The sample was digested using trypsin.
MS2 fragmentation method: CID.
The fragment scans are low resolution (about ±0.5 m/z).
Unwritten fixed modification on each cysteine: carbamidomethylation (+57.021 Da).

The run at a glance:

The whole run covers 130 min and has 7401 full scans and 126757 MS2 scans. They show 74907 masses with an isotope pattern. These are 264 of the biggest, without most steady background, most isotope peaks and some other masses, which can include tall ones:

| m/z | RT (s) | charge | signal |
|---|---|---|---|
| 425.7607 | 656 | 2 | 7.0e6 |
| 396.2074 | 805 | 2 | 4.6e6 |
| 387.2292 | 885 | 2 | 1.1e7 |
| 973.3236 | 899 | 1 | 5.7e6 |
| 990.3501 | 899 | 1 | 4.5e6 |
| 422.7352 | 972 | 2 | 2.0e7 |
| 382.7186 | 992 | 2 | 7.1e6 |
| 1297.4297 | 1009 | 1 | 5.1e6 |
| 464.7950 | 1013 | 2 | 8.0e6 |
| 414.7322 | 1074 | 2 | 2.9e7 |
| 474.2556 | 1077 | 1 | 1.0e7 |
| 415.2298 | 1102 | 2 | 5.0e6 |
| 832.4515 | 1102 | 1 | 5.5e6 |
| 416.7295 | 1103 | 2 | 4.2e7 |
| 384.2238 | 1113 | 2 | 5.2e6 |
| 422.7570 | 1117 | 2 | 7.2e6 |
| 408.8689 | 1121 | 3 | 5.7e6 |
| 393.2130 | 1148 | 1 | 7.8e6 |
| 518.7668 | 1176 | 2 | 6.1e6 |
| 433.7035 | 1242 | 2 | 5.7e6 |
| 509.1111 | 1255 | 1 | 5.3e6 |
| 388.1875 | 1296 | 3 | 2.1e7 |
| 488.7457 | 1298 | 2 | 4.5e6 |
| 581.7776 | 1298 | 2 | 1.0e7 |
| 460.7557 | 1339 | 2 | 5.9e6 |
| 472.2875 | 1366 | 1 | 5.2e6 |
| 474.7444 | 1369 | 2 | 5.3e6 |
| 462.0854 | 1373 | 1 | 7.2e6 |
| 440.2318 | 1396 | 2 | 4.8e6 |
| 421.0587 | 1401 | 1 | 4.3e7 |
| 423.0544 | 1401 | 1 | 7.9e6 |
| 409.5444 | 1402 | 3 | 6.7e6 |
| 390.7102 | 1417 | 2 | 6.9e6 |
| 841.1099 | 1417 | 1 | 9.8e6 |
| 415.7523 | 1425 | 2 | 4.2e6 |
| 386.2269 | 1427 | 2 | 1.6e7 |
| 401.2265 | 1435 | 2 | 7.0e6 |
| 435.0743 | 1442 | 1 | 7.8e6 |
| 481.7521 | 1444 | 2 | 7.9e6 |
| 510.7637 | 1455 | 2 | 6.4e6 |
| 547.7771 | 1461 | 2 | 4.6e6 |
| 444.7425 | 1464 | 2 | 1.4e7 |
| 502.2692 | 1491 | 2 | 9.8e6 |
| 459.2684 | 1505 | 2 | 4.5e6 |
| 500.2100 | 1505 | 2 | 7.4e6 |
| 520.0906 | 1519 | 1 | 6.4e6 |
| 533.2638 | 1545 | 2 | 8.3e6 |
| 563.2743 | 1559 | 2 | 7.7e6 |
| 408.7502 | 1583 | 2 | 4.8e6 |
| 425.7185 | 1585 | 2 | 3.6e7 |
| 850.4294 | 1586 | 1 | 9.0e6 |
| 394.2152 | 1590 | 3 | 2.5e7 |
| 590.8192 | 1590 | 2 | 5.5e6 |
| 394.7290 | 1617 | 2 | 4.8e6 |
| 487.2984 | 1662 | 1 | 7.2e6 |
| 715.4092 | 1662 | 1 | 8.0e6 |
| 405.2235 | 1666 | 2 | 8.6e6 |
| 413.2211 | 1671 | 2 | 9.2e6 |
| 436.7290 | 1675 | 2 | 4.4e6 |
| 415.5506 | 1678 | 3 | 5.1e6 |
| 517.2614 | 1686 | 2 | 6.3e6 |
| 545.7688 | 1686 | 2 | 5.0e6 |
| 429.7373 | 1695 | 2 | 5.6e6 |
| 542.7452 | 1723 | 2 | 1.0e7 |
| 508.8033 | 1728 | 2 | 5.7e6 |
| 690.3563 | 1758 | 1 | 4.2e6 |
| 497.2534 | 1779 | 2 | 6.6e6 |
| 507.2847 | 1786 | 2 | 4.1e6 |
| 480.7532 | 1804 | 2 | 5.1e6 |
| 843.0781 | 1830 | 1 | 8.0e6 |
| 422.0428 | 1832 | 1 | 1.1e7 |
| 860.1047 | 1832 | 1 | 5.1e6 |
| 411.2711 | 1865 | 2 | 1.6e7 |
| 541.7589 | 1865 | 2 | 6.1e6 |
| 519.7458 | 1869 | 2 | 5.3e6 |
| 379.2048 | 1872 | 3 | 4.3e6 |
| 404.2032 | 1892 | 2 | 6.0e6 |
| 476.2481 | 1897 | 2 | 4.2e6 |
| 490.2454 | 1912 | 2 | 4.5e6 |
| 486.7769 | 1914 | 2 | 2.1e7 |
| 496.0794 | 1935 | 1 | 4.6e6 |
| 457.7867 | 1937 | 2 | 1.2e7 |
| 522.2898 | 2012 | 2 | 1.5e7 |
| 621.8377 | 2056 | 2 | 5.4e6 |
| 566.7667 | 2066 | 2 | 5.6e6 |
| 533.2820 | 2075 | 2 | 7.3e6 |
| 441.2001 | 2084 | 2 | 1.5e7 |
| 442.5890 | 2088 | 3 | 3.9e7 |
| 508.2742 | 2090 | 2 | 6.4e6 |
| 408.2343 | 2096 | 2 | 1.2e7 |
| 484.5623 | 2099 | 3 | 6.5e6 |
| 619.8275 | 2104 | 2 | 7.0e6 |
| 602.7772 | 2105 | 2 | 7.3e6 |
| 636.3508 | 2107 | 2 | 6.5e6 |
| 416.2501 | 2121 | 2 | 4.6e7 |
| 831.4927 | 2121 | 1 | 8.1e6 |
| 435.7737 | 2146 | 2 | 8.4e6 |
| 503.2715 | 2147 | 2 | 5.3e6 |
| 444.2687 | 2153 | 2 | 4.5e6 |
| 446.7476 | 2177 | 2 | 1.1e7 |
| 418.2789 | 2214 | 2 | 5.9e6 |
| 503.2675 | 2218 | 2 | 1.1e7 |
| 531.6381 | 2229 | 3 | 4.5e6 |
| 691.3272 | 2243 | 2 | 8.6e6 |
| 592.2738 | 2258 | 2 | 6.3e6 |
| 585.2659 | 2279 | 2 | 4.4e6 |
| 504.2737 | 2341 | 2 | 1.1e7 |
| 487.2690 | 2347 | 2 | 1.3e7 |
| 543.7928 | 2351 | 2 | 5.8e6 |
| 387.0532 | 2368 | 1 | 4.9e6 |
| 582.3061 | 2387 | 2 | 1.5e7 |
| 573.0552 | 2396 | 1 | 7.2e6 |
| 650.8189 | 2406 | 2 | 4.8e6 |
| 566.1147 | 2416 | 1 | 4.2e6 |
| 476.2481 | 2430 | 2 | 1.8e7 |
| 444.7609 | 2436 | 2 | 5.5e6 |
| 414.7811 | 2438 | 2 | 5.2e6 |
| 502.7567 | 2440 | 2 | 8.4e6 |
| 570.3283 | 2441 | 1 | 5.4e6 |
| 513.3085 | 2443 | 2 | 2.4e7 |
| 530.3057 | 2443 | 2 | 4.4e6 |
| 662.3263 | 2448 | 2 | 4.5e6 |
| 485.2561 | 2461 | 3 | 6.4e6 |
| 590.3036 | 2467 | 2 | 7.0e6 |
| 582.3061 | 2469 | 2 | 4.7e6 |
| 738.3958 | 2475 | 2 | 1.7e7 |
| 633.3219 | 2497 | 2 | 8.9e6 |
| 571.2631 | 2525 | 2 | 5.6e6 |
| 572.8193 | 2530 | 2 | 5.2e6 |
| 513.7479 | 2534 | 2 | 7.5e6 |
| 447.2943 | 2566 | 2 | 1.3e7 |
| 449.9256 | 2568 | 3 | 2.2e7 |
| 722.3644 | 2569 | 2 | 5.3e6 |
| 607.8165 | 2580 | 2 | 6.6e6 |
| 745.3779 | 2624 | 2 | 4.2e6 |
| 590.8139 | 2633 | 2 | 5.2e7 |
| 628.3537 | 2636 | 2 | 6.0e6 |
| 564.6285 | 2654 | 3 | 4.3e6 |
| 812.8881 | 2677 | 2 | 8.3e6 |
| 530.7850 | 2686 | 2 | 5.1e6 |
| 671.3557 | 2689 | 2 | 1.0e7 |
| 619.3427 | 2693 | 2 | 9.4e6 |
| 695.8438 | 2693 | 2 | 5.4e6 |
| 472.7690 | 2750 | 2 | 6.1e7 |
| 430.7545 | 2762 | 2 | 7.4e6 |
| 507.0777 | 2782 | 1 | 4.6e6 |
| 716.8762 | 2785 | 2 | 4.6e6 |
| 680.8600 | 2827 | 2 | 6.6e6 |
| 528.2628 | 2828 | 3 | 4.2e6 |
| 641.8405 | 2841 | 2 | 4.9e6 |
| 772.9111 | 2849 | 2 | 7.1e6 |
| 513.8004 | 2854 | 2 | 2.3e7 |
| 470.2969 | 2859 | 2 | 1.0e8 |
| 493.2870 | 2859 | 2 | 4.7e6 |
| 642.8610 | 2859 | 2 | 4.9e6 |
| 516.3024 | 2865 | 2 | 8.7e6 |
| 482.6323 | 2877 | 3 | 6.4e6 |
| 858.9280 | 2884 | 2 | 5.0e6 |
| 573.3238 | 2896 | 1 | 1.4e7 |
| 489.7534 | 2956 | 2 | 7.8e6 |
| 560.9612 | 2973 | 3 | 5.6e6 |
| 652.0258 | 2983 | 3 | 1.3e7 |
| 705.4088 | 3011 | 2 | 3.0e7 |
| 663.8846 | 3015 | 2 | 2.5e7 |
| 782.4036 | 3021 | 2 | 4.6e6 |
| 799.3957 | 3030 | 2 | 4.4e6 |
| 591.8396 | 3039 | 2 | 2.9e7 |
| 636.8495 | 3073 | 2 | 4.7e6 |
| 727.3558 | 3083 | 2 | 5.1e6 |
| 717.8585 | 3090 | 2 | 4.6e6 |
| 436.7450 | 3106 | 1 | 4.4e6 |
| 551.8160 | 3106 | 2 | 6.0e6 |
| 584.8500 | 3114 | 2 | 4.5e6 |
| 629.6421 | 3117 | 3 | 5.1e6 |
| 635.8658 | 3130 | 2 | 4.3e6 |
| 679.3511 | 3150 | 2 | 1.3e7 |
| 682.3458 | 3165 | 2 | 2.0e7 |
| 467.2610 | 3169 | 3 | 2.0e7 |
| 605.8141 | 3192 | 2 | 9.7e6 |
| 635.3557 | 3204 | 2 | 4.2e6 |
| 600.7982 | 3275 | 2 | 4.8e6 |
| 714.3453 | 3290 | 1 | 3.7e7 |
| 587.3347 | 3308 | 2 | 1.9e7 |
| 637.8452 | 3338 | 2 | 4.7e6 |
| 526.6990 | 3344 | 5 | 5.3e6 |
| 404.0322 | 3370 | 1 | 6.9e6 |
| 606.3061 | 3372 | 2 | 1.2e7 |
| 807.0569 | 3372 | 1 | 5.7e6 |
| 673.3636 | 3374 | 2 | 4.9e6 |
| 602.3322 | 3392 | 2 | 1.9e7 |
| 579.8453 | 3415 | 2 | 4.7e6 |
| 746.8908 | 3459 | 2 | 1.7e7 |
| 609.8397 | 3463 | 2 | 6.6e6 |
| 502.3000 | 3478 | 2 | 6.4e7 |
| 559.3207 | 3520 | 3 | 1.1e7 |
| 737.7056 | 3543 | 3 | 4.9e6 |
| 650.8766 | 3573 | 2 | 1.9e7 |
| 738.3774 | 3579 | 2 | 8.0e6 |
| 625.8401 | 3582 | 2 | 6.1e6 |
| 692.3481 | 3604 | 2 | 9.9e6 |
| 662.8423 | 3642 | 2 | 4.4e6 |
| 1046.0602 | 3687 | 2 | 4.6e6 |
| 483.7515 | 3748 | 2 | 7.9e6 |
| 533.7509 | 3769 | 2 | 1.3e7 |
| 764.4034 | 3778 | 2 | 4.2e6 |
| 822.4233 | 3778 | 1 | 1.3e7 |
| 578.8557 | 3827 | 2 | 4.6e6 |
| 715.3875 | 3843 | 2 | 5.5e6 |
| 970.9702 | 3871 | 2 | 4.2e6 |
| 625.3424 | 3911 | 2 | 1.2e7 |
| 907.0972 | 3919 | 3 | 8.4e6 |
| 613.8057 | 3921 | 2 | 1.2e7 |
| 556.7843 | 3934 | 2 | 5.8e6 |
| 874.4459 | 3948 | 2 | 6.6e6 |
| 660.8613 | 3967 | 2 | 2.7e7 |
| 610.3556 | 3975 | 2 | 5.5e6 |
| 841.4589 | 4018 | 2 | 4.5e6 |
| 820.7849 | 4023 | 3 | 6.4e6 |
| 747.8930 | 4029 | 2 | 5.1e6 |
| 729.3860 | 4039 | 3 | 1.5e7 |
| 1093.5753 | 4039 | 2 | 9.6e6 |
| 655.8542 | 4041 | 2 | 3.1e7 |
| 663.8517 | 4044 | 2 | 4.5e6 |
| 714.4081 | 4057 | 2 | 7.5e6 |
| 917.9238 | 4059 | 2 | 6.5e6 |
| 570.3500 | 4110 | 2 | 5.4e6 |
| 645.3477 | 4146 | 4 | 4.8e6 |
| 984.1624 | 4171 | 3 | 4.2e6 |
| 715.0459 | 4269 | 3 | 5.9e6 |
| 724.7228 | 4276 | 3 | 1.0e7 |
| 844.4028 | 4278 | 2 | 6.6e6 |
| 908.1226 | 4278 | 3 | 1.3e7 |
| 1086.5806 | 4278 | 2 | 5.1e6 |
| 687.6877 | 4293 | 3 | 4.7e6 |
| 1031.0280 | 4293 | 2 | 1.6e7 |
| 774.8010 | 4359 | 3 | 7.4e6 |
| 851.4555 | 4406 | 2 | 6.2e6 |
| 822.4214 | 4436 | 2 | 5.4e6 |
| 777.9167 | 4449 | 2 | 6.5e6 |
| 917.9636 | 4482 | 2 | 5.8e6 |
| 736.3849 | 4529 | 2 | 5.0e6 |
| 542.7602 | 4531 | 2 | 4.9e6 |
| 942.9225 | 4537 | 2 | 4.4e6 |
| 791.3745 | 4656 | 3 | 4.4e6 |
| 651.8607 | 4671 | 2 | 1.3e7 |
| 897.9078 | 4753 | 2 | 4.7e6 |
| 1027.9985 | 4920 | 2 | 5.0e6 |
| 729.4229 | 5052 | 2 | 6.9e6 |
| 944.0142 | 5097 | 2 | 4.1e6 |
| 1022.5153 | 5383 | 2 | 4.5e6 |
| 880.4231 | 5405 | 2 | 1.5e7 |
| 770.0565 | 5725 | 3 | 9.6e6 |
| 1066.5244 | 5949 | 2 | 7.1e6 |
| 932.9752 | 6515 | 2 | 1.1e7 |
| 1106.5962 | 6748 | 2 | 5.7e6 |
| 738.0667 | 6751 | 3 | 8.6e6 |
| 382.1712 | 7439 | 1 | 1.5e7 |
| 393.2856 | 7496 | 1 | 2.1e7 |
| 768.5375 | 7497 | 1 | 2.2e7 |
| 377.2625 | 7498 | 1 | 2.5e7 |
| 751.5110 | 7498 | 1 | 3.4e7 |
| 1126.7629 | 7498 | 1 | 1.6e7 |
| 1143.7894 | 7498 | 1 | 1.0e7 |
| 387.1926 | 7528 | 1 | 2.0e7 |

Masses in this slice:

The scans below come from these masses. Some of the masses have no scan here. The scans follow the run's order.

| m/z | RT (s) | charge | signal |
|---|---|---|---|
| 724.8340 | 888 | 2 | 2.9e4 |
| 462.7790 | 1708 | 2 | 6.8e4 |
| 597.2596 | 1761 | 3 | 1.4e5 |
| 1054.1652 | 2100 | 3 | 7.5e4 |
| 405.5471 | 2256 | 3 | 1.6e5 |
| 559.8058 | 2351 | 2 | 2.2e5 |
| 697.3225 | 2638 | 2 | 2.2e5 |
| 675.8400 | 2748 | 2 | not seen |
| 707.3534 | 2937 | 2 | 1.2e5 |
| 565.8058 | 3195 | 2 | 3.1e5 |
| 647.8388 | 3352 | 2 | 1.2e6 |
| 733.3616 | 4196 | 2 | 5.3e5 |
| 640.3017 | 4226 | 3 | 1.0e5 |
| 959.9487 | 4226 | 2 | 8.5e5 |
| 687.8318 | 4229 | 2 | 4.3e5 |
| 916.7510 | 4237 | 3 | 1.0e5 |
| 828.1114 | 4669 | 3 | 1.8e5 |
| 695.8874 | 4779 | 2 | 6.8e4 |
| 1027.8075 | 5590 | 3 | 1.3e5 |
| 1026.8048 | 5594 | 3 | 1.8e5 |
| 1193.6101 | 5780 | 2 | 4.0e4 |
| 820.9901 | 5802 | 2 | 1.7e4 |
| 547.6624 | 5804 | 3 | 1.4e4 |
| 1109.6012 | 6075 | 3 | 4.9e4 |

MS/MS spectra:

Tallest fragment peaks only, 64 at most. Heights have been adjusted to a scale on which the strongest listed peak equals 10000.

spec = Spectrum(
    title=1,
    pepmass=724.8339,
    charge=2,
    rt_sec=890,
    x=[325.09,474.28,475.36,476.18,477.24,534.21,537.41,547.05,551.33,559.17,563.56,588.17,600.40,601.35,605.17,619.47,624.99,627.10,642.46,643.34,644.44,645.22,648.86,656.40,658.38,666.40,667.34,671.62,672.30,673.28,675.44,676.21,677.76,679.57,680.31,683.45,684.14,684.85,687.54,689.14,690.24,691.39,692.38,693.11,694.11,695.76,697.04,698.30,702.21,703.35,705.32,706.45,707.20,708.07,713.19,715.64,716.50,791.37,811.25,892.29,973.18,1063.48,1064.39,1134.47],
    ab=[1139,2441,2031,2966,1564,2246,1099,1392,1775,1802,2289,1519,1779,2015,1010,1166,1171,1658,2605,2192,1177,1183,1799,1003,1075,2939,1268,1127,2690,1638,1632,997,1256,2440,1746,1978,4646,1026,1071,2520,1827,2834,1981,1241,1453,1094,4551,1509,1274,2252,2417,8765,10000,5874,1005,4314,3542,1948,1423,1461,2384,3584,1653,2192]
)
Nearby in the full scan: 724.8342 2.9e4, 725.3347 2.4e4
Annotated peaks: 534.21 y6, 605.17 y7, 658.38 b8, 675.44 y16(2+), 715.64 parent-H2O(2+), 791.37 y9, 892.29 y10, 1063.48 y12, 1064.39 y12 iso1, 1134.47 y13
Possible identities:
1. VSGAAGNTADAGGGSEK	90%

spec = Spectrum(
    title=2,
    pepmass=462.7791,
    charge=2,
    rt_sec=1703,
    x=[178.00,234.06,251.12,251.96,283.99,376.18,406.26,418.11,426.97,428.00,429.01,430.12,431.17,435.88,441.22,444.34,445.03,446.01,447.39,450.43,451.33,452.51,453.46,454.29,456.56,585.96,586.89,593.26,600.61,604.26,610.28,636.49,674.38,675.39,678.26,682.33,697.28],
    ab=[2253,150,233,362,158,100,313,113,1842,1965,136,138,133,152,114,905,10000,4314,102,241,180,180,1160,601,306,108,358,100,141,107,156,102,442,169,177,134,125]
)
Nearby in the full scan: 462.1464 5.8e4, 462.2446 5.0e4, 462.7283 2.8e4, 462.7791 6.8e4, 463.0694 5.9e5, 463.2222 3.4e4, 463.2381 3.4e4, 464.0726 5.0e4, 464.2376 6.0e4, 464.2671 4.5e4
Annotated peaks: 251.12 b2, 406.26 y7(2+), 453.46 parent-H2O(2+), 674.38 y6, 675.39 y6 iso1
Possible identities:
1. LHVEVLSK	25%

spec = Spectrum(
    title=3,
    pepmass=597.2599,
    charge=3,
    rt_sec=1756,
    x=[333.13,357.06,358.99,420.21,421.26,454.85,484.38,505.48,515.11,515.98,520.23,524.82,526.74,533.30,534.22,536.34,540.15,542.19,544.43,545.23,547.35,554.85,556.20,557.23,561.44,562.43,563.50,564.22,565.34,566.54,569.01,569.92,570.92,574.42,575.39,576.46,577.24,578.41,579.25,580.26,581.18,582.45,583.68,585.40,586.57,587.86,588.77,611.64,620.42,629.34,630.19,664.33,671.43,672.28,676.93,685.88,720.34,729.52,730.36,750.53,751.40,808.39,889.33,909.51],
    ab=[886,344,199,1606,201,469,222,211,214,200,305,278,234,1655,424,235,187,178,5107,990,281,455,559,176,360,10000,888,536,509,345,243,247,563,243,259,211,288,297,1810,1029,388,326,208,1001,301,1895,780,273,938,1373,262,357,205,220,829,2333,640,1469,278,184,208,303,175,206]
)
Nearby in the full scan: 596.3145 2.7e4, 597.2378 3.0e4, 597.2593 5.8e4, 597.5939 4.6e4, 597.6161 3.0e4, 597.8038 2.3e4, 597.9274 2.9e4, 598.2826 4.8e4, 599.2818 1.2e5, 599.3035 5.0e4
Annotated peaks: 333.13 y3, 420.21 y4, 421.26 y4 iso1, 533.30 y5, 620.42 y11(2+) or b11-H2O(2+), 629.34 b11(2+), 664.33 y6, 676.93 b12-H2O(2+), 685.88 b12(2+), 729.52 b13(2+), 751.40 y7
Possible identities:
1. VAHQDEEDDSMLSGTR	99%

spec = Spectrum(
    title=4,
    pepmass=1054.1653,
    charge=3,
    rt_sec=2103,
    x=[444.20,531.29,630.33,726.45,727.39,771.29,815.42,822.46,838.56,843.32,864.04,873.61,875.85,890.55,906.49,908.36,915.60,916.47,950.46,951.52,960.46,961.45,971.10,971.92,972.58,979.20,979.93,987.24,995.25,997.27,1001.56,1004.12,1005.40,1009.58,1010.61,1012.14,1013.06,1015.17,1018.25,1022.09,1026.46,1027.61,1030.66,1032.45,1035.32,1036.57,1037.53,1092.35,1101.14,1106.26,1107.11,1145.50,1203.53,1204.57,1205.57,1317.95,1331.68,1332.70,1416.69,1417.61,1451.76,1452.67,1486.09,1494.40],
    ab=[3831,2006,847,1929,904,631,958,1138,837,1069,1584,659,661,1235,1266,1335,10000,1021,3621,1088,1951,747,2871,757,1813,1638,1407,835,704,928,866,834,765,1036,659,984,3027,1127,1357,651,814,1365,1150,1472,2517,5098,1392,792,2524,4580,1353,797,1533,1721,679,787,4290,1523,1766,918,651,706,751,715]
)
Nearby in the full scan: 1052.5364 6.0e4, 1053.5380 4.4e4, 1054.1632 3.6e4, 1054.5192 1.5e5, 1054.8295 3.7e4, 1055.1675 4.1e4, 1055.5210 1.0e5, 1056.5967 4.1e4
Annotated peaks: 822.46 b9 or b18(2+), 838.56 y17(2+), 864.04 b19-H2O(2+), 906.49 y19-H2O(2+), 915.60 y19(2+), 950.46 b10, 951.52 b10 iso1, 960.46 y8, 961.45 y8 iso1, 979.93 y20(2+), 1101.14 b25(2+), 1106.26 y23(2+), 1145.50 y11, 1203.53 b13, 1331.68 b14, 1332.70 b14 iso1, 1416.69 y14, 1417.61 y14 iso1
Possible identities:
1. AASAQQHGAQPGVQPGTGTPSSGGAPTENVNMR	90%

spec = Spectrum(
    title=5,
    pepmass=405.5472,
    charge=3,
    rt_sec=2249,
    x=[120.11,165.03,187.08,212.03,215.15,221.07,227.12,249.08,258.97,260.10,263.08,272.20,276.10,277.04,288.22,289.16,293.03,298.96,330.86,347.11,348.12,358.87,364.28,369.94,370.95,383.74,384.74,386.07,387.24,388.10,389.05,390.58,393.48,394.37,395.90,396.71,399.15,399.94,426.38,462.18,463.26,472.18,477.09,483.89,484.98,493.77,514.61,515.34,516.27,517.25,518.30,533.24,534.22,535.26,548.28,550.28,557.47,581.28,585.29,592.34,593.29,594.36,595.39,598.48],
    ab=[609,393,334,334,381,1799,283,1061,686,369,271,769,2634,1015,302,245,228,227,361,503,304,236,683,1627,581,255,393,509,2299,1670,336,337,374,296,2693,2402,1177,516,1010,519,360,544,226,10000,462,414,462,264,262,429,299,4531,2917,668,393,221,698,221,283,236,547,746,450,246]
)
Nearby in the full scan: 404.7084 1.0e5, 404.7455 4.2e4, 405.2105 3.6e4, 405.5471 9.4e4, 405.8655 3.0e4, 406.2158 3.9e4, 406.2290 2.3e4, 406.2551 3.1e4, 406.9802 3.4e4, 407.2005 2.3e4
Annotated peaks: 120.11 imm(F), 221.07 a2, 249.08 b2, 369.94 y7(2+), 426.38 y8(2+), 483.89 y9(2+)
Possible identities:
1. TFDLGGHQIAR	75%

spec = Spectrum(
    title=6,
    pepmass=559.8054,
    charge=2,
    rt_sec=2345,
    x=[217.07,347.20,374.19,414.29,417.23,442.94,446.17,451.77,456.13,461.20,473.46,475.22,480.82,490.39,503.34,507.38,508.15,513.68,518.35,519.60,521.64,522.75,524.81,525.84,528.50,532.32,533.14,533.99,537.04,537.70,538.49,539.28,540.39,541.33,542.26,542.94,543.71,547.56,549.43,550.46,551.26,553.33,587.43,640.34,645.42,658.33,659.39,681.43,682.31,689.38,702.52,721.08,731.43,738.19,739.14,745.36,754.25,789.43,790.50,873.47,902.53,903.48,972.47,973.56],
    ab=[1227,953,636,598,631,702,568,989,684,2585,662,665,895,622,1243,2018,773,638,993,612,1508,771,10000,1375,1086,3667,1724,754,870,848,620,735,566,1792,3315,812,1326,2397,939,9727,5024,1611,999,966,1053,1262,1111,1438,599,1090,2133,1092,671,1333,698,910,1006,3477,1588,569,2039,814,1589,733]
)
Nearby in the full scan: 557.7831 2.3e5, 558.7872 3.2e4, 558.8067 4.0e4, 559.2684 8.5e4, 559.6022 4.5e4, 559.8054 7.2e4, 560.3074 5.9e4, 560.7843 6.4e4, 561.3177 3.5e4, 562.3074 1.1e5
Annotated peaks: 217.07 b2, 374.19 y3, 417.23 b4, 446.17 a5, 451.77 y9(2+), 456.13 b5-H2O, 461.20 y4, 532.32 y5, 533.14 y5 iso1, 550.46 parent-H2O(2+), 587.43 b6, 640.34 b7-H2O, 645.42 y6, 658.33 b7, 702.52 y7, 745.36 b8, 789.43 y8, 790.50 y8 iso1, 873.47 b9, 902.53 y9, 903.48 y9 iso1, 972.47 b10, 973.56 b10 iso1
Possible identities:
1. SEISGLASQVK	99%

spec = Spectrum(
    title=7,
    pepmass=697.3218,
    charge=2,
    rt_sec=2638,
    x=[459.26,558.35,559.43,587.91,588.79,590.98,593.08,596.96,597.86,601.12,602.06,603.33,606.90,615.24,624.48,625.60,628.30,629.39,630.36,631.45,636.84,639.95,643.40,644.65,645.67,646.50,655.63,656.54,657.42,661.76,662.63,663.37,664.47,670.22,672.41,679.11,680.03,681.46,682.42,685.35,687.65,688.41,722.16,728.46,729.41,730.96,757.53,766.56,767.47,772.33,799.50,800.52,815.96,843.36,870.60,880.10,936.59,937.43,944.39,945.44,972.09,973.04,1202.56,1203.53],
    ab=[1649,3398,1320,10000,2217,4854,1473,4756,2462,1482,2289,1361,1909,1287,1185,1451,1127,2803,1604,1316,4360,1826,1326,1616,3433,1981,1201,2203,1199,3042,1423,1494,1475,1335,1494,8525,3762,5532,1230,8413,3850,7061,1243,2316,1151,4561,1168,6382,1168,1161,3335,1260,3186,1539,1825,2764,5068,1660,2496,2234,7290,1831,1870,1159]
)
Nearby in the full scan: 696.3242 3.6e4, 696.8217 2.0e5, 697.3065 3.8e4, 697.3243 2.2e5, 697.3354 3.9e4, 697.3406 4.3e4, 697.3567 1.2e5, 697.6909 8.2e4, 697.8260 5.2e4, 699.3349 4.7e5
Annotated peaks: nothing assigned
Possible identities: no confident match

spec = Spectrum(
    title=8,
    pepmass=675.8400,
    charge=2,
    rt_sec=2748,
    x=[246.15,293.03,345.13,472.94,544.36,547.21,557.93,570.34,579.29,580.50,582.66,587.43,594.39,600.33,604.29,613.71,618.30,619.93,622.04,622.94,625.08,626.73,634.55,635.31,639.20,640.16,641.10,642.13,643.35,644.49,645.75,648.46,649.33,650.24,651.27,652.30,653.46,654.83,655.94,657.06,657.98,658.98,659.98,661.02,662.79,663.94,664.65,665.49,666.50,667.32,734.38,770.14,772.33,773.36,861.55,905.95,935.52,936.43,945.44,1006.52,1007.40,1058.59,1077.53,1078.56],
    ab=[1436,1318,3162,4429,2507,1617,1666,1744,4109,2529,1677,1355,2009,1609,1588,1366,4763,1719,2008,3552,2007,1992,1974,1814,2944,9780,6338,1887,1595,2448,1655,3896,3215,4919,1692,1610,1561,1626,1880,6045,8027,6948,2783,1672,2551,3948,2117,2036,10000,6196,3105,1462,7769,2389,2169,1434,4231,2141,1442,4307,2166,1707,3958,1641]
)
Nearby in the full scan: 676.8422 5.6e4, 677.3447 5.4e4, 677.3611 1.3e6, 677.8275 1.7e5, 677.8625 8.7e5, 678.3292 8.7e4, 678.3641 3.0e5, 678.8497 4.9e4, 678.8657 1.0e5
Annotated peaks: 246.15 y2 or a2, 345.13 b3, 579.29 b5, 600.33 y6, 618.30 b6-H2O, 666.50 parent-H2O(2+), 772.33 y8, 773.36 y8 iso1, 935.52 y9, 936.43 y9 iso1, 1006.52 y10, 1007.40 y10 iso1, 1077.53 y11, 1078.56 y11 iso1
Possible identities:
1. CLAAYGDPVSAVK	99%

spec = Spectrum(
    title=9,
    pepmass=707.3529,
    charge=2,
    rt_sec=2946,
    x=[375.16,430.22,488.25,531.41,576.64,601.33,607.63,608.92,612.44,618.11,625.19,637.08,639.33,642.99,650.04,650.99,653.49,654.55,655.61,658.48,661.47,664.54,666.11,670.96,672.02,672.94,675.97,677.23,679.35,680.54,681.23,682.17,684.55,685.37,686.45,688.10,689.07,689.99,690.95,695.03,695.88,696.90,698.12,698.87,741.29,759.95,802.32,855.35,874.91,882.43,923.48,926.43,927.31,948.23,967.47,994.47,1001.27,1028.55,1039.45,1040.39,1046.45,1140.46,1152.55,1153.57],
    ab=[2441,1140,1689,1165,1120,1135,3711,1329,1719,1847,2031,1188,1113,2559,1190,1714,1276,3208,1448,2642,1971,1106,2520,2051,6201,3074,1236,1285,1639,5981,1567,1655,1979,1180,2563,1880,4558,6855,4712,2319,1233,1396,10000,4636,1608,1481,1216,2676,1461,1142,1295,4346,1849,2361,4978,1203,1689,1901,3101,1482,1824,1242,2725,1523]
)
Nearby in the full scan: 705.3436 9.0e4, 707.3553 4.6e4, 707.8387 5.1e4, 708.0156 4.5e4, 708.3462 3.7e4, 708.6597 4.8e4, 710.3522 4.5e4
Annotated peaks: 375.16 b3, 488.25 b4, 698.12 parent-H2O(2+), 741.29 y6, 802.32 b7, 855.35 y7, 926.43 y8, 927.31 y8 iso1, 1039.45 y9, 1040.39 y9 iso1, 1152.55 y10, 1153.57 y10 iso1
Possible identities:
1. NFLLANEYQSSK	99%

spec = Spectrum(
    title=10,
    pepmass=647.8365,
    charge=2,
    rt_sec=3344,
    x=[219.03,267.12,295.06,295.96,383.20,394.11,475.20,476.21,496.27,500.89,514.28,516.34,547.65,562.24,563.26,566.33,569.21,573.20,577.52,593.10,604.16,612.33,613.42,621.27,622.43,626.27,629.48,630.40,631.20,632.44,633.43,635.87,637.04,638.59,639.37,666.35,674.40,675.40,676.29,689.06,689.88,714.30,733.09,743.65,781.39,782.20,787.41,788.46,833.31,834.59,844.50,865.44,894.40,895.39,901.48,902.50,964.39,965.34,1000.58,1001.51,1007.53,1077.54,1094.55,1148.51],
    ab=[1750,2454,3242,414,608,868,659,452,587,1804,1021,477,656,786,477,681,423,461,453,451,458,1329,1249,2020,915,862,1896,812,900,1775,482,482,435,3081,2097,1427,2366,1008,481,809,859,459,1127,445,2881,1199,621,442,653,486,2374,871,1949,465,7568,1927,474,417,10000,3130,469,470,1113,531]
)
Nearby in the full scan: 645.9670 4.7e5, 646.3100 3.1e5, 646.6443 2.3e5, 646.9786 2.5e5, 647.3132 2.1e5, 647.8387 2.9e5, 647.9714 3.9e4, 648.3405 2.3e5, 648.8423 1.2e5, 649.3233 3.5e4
Annotated peaks: 267.12 a2, 295.06 b2, 394.11 b3, 500.89 y10(2+), 566.33 y11(2+), 621.27 b6, 622.43 b6 iso1, 638.59 parent-H2O(2+), 674.40 y6, 675.40 y6 iso1, 787.41 y7, 844.50 y8, 865.44 b8, 901.48 y9, 902.50 y9 iso1, 964.39 b9, 1000.58 y10, 1001.51 y10 iso1, 1077.54 b10, 1148.51 b11
Possible identities:
1. YMVGGIDEVIAK	99%

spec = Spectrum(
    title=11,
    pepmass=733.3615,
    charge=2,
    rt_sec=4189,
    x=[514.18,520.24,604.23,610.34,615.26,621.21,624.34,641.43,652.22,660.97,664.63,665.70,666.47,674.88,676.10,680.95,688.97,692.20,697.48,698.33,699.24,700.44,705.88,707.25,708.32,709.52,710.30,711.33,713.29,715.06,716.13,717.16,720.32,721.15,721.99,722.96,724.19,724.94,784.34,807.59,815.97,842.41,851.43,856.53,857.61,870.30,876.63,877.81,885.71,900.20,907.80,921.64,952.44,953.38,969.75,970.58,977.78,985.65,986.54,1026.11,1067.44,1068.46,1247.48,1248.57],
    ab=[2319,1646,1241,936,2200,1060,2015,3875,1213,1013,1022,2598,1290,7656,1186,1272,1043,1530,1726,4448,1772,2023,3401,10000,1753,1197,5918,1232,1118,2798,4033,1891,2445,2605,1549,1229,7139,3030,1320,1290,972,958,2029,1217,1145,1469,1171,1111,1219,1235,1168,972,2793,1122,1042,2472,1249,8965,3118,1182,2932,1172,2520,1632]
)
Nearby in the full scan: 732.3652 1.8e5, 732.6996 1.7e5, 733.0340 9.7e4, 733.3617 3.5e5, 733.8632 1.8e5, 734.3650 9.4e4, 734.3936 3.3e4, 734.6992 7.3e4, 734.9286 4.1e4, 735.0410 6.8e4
Annotated peaks: 514.18 b5, 615.26 b6, 624.34 y5, 710.30 b7-H2O, 711.33 b7-H2O iso1, 720.32 y6-H2O, 724.19 parent-H2O(2+), 842.41 b8, 851.43 y7, 952.44 y8, 1067.44 y9, 1068.46 y9 iso1, 1247.48 b11, 1248.57 b11 iso1
Possible identities:
1. GLDIDTINQNYTV	99%

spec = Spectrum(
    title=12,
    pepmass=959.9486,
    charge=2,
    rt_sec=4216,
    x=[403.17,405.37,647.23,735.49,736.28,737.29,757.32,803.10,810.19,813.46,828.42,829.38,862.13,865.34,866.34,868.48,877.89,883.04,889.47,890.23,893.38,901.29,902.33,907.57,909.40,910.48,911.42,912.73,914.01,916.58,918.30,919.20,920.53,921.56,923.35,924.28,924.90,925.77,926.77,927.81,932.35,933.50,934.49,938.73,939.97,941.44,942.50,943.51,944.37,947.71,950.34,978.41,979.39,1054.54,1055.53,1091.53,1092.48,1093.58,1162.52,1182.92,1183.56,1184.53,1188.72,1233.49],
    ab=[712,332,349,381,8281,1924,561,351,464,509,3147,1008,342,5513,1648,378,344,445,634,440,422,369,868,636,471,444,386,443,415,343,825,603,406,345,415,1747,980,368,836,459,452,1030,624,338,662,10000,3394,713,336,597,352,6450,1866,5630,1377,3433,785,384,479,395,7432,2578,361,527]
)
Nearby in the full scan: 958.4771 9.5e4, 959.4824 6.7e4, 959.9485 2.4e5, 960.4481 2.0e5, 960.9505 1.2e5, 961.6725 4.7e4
Annotated peaks: 736.28 y7, 737.29 y7 iso1, 757.32 b7, 828.42 b8, 829.38 b8 iso1, 865.34 y8, 866.34 y8 iso1, 923.35 b9-H2O, 924.28 b9-NH3, 941.44 b9, 942.50 b9 iso1, 978.41 y9, 979.39 y9 iso1, 1054.54 b10, 1055.53 b10 iso1, 1091.53 y10, 1092.48 y10 iso1, 1162.52 y11, 1183.56 b11, 1184.53 b11 iso1, 1233.49 y12
Possible identities:
1. EVQEAEAAILEPAYADEA	90%

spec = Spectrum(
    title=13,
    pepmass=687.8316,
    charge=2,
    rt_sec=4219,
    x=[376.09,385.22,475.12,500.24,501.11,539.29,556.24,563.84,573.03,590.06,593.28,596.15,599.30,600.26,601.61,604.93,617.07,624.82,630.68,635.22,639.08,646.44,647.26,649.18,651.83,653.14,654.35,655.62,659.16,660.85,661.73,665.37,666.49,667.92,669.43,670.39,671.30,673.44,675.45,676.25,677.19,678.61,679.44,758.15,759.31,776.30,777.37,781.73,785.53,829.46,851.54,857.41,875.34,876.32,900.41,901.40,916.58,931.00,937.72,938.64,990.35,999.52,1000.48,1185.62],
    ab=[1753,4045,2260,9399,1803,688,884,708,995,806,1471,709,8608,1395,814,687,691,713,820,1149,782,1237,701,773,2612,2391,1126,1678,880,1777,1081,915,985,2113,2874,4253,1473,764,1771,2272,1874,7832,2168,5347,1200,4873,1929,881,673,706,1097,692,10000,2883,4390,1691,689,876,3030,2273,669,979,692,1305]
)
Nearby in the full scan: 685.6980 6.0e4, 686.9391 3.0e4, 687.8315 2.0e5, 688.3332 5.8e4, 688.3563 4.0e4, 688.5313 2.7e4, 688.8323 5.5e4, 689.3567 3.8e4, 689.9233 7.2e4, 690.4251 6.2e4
Annotated peaks: 376.09 b3, 385.22 y3, 475.12 b4, 500.24 y4, 501.11 y4 iso1, 590.06 b5, 593.28 y11(2+), 599.30 y5, 600.26 y5 iso1, 649.18 a6, 659.16 b6-H2O, 678.61 parent-H2O(2+), 776.30 b7, 777.37 b7 iso1, 785.53 y7, 857.41 b8-H2O, 875.34 b8, 876.32 b8 iso1, 900.41 y8, 901.40 y8 iso1, 990.35 b9, 999.52 y9, 1000.48 y9 iso1, 1185.62 y11
Possible identities:
1. [Acetyl]-M[Oxidation]DAVDSVVDPLR	99%

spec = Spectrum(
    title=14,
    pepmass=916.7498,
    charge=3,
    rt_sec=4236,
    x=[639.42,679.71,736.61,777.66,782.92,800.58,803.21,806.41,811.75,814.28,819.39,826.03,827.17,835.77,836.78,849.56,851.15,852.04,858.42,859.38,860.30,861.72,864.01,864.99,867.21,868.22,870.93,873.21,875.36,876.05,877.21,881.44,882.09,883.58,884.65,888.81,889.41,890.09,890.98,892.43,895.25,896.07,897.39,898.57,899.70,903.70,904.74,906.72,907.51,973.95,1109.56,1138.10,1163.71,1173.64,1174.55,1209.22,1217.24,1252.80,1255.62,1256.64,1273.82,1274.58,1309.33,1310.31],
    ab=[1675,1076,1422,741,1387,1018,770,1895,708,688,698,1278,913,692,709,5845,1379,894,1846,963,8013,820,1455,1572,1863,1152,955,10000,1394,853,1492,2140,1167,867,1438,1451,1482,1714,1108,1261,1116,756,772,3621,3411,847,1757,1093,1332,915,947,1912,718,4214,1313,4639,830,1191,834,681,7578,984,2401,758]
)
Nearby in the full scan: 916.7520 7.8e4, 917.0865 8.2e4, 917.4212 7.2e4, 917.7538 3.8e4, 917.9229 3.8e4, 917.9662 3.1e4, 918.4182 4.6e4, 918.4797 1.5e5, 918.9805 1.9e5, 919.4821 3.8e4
Annotated peaks: 736.61 b12(2+), 803.21 y8, 849.56 b22(3+), 873.21 b23(3+), 1138.10 b19(2+), 1173.64 b20(2+), 1209.22 b21(2+), 1273.82 b22(2+), 1309.33 b23(2+)
Possible identities:
1. FRPEVHNPYFAIDDDEEEAAAEAL	90%

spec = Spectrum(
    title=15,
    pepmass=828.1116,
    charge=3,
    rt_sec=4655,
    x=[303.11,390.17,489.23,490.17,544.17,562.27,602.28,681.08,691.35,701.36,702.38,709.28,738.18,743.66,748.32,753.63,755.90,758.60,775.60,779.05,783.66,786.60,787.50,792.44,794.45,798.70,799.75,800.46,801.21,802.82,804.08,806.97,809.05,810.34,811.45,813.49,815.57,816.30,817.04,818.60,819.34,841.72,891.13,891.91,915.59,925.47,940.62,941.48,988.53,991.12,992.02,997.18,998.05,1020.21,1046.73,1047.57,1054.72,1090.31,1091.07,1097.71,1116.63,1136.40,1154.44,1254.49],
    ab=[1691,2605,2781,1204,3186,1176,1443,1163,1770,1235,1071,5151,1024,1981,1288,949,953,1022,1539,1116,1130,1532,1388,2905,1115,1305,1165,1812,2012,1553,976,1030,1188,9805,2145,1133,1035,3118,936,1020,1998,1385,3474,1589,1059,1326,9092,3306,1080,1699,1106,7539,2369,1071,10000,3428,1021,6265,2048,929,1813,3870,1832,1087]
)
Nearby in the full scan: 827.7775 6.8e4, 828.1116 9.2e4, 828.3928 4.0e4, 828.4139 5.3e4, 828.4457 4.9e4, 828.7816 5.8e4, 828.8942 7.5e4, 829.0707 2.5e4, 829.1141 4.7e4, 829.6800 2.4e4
Annotated peaks: 303.11 y3, 390.17 y4, 489.23 y5, 490.17 y5 iso1, 602.28 y6, 701.36 y7, 748.32 b15(2+), 779.05 y15(2+), 800.46 y8, 841.72 b17(2+), 891.13 b18(2+), 915.59 y9, 925.47 b10, 940.62 b19(2+), 997.18 b20(2+), 1020.21 y21(2+), 1046.73 b21(2+), 1090.31 b22(2+), 1116.63 b23-H2O(2+), 1154.44 b12 or b24(2+)
Possible identities:
1. LTVEPAAGGEQTVIEADVVLVSAGR selected as M+1	90%

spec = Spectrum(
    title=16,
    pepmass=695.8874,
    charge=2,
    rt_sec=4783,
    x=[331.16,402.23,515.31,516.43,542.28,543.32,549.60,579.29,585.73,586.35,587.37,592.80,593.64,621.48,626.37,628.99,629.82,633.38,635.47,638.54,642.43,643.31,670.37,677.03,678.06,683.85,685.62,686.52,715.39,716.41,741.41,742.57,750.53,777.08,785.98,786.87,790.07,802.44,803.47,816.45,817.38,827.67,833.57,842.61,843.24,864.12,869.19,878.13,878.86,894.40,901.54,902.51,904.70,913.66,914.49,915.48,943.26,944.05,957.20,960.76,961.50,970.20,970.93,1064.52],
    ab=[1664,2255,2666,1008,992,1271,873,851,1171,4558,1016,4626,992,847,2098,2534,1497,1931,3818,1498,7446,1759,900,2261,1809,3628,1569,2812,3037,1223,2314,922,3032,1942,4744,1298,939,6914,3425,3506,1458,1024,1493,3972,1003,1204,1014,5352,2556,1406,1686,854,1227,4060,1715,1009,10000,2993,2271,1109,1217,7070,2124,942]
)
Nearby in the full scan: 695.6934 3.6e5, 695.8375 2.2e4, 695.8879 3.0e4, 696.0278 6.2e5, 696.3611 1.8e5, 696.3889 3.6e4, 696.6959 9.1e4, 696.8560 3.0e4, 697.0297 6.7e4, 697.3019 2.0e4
Annotated peaks: 579.29 y5, 894.40 y8, 1064.52 y10
Possible identities:
1. NLVGIISDFGLSR	30%
2. YGQKRHVTVFR	15%
Different peptides fit this precursor.

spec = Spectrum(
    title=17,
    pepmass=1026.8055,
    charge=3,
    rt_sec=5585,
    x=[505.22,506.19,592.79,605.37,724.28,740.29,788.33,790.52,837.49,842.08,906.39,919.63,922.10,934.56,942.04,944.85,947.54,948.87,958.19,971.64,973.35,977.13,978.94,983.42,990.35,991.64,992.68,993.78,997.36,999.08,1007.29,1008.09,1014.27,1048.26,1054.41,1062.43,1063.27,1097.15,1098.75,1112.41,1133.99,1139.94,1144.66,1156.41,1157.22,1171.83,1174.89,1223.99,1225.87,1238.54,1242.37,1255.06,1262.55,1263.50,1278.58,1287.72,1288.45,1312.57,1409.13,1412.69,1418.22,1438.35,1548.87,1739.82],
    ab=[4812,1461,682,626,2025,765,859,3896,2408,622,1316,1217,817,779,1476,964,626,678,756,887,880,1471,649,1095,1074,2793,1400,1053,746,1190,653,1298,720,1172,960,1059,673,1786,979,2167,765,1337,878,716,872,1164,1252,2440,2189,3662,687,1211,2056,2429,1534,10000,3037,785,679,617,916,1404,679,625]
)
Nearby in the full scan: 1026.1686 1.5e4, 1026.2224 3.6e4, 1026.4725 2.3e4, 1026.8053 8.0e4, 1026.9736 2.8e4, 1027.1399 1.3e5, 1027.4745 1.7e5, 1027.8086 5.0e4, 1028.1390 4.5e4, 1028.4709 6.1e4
Annotated peaks: 505.22 y5, 506.19 y5 iso1, 842.08 b14(2+), 906.39 b15(2+), 942.04 b16(2+), 991.64 b17(2+), 1098.75 b19(2+), 1156.41 b20(2+), 1278.58 b11, 1287.72 b22(2+), 1438.35 b25(2+)
Possible identities:
1. VATFTADEEWQQFEEAVQSDYVPGFGK	60%

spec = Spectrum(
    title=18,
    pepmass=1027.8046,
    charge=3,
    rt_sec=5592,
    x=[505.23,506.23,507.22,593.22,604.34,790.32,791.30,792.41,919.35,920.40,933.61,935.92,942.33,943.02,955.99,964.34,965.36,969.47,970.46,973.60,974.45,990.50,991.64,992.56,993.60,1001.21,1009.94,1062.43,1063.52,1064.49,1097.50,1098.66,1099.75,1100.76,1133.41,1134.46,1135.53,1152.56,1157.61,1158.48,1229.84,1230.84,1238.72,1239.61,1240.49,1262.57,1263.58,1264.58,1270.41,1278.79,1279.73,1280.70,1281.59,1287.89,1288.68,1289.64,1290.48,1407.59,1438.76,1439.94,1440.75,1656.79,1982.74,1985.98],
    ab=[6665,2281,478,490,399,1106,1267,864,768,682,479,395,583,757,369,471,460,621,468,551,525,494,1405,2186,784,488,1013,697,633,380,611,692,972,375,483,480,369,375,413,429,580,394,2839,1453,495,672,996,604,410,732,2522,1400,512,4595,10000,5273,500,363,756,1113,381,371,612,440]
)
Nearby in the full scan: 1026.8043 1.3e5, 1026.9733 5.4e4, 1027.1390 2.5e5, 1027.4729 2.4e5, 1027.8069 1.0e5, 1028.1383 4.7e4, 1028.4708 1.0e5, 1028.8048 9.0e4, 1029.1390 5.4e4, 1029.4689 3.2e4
Annotated peaks: 505.23 y5, 506.23 y5 iso1, 604.34 y6, 933.61 b16-H2O(2+), 942.33 b16(2+), 964.34 b9, 969.47 y9, 970.46 y9 iso1, 991.64 b17(2+), 1097.50 y10, 1099.75 b19(2+), 1238.72 b21(2+), 1262.57 b11-NH3, 1287.89 b22(2+), 1407.59 b12, 1438.76 b25(2+), 1982.74 b17
Possible identities:
1. VATFTADEEWQ[Deamidated]QFEEAVQSDYVPGFGK selected as M+2	65%
2. VATFTADEEWQQ[Deamidated]FEEAVQSDYVPGFGK selected as M+2	20%

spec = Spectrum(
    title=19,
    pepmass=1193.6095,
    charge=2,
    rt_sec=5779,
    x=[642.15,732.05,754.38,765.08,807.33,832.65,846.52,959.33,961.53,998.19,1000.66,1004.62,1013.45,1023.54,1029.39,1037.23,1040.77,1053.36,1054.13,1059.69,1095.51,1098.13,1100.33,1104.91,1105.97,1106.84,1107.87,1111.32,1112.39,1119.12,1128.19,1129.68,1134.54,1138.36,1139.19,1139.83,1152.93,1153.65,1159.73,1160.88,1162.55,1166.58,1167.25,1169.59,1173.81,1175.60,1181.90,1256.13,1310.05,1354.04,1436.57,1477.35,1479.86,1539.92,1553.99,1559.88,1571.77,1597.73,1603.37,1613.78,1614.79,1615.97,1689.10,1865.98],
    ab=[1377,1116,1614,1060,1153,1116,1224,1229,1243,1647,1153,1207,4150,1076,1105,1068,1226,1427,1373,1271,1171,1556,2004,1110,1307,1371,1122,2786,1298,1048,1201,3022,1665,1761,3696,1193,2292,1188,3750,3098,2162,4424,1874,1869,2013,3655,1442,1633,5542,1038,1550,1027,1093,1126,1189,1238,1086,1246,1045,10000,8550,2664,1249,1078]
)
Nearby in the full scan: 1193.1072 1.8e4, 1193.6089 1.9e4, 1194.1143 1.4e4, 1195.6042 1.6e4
Annotated peaks: 754.38 b7-H2O, 807.33 y14(2+), 846.52 y7, 959.33 y8, 1169.59 y10-H2O, 1539.92 b14, 1613.78 y14, 1614.79 y14 iso1, 1865.98 b17
Possible identities:
1. ISVEDDLPDDVEVLNVIEIMK selected as M+1	60%

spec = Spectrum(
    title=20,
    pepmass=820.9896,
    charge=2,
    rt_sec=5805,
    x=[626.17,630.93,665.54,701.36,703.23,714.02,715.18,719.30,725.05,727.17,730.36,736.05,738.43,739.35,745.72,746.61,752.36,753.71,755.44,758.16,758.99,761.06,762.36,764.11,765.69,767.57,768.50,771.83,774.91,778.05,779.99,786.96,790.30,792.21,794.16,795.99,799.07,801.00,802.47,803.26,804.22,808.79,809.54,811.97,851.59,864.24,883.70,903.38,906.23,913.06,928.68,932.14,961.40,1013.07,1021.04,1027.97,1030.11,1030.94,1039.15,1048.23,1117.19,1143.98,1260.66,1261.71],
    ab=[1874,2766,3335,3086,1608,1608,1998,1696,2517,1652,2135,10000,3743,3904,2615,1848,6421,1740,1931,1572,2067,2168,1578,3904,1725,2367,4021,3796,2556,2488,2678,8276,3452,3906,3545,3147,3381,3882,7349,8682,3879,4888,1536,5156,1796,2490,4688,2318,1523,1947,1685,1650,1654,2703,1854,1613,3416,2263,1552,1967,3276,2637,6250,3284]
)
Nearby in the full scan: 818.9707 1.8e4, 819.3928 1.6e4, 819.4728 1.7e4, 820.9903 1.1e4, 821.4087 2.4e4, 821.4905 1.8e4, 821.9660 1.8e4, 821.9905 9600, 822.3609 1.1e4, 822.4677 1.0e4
Annotated peaks: 630.93 y11(2+), 703.23 y6, 736.05 y13(2+), 738.43 b7, 790.30 y7, 811.97 parent-H2O(2+), 851.59 b8, 903.38 y8, 1260.66 y11, 1261.71 y11 iso1
Possible identities:
1. VAPLPFLLSSLLQSR	90%

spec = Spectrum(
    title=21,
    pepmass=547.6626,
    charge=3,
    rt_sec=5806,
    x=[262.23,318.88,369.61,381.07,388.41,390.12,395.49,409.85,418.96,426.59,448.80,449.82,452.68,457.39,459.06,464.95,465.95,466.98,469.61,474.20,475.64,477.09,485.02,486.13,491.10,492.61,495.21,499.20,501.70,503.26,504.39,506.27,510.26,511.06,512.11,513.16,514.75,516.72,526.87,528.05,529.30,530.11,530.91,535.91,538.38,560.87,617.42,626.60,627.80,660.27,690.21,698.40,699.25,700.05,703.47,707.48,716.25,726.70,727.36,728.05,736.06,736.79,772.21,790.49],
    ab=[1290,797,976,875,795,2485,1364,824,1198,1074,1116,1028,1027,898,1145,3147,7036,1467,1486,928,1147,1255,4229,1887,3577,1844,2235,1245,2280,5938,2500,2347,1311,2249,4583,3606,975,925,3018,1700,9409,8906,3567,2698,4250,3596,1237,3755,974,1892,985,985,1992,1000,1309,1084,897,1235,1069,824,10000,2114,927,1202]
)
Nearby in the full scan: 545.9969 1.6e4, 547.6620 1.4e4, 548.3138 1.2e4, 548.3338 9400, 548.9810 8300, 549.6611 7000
Same neutral mass as scan 20, at another charge and at about the same time. Recurring here: scan 20's y6, y7 and y13(2+).
Annotated peaks: 262.23 y2, 390.12 y3, 503.26 y4, 504.39 y4 iso1, 560.87 b11-H2O(2+), 626.60 b12(2+), 703.47 y6, 736.06 y13(2+), 790.49 y7
Possible identities:
1. VAPLPFLLSSLLQSR	99%

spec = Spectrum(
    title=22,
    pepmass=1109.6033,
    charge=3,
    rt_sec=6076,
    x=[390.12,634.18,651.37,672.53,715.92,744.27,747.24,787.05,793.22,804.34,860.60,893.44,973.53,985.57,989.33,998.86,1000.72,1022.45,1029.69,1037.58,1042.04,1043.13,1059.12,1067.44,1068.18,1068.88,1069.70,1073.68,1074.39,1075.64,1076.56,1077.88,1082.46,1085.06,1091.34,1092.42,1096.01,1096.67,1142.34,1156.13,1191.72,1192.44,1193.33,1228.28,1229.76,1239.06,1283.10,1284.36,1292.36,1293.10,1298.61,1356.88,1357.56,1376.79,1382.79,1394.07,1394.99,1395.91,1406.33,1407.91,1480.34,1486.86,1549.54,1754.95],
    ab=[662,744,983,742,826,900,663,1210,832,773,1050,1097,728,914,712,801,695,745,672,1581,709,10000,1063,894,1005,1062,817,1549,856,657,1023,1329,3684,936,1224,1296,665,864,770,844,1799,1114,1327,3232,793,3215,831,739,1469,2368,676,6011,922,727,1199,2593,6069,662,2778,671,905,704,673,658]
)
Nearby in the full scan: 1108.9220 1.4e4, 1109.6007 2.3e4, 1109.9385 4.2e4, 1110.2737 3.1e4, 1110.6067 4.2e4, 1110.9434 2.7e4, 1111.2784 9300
Annotated peaks: 634.18 y5, 651.37 y11(2+) or b12(2+), 744.27 b7, 747.24 y6, 787.05 y14(2+), 860.60 y7, 893.44 y16(2+), 1043.13 y28(3+), 1074.39 y9, 1077.88 y19(2+) or b20(2+), 1142.34 y20(2+), 1192.44 y21(2+), 1228.28 y22(2+), 1292.36 y23(2+), 1356.88 y24(2+), 1382.79 b26(2+), 1406.33 y25(2+), 1754.95 b16
Possible identities:
1. EAPAFVEQATEQQILVTGIKVVDLLAPYQR	99%

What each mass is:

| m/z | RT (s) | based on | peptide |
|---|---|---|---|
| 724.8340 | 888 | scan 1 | VSGAAGNTADAGGGSEK |
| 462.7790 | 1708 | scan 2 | LHVEVLSK (only a guess) |
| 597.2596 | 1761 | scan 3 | VAHQDEEDDSMLSGTR |
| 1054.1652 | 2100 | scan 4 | AASAQQHGAQPGVQPGTGTPSSGGAPTENVNMR |
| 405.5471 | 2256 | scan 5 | TFDLGGHQIAR (uncertain) |
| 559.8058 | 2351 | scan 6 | SEISGLASQVK |
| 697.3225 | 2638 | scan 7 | unknown |
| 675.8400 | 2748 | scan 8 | CLAAYGDPVSAVK |
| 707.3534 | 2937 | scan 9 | NFLLANEYQSSK |
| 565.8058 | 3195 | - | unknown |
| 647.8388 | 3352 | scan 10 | YMVGGIDEVIAK |
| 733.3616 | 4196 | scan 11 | GLDIDTINQNYTV |
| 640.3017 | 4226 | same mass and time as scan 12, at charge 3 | EVQEAEAAILEPAYADEA |
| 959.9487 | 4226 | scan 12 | EVQEAEAAILEPAYADEA |
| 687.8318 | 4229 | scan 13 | [Acetyl]-M[Oxidation]DAVDSVVDPLR |
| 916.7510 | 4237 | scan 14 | FRPEVHNPYFAIDDDEEEAAAEAL |
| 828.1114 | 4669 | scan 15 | LTVEPAAGGEQTVIEADVVLVSAGR selected as M+1 |
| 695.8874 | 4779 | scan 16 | NLVGIISDFGLSR (only a guess) |
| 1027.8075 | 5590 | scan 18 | VATFTADEEWQ[Deamidated]QFEEAVQSDYVPGFGK selected as M+2 (uncertain) |
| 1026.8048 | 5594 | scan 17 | VATFTADEEWQQFEEAVQSDYVPGFGK (uncertain) |
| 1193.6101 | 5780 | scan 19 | ISVEDDLPDDVEVLNVIEIMK selected as M+1 (uncertain) |
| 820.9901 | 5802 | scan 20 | VAPLPFLLSSLLQSR |
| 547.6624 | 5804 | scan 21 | VAPLPFLLSSLLQSR |
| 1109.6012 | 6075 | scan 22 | EAPAFVEQATEQQILVTGIKVVDLLAPYQR |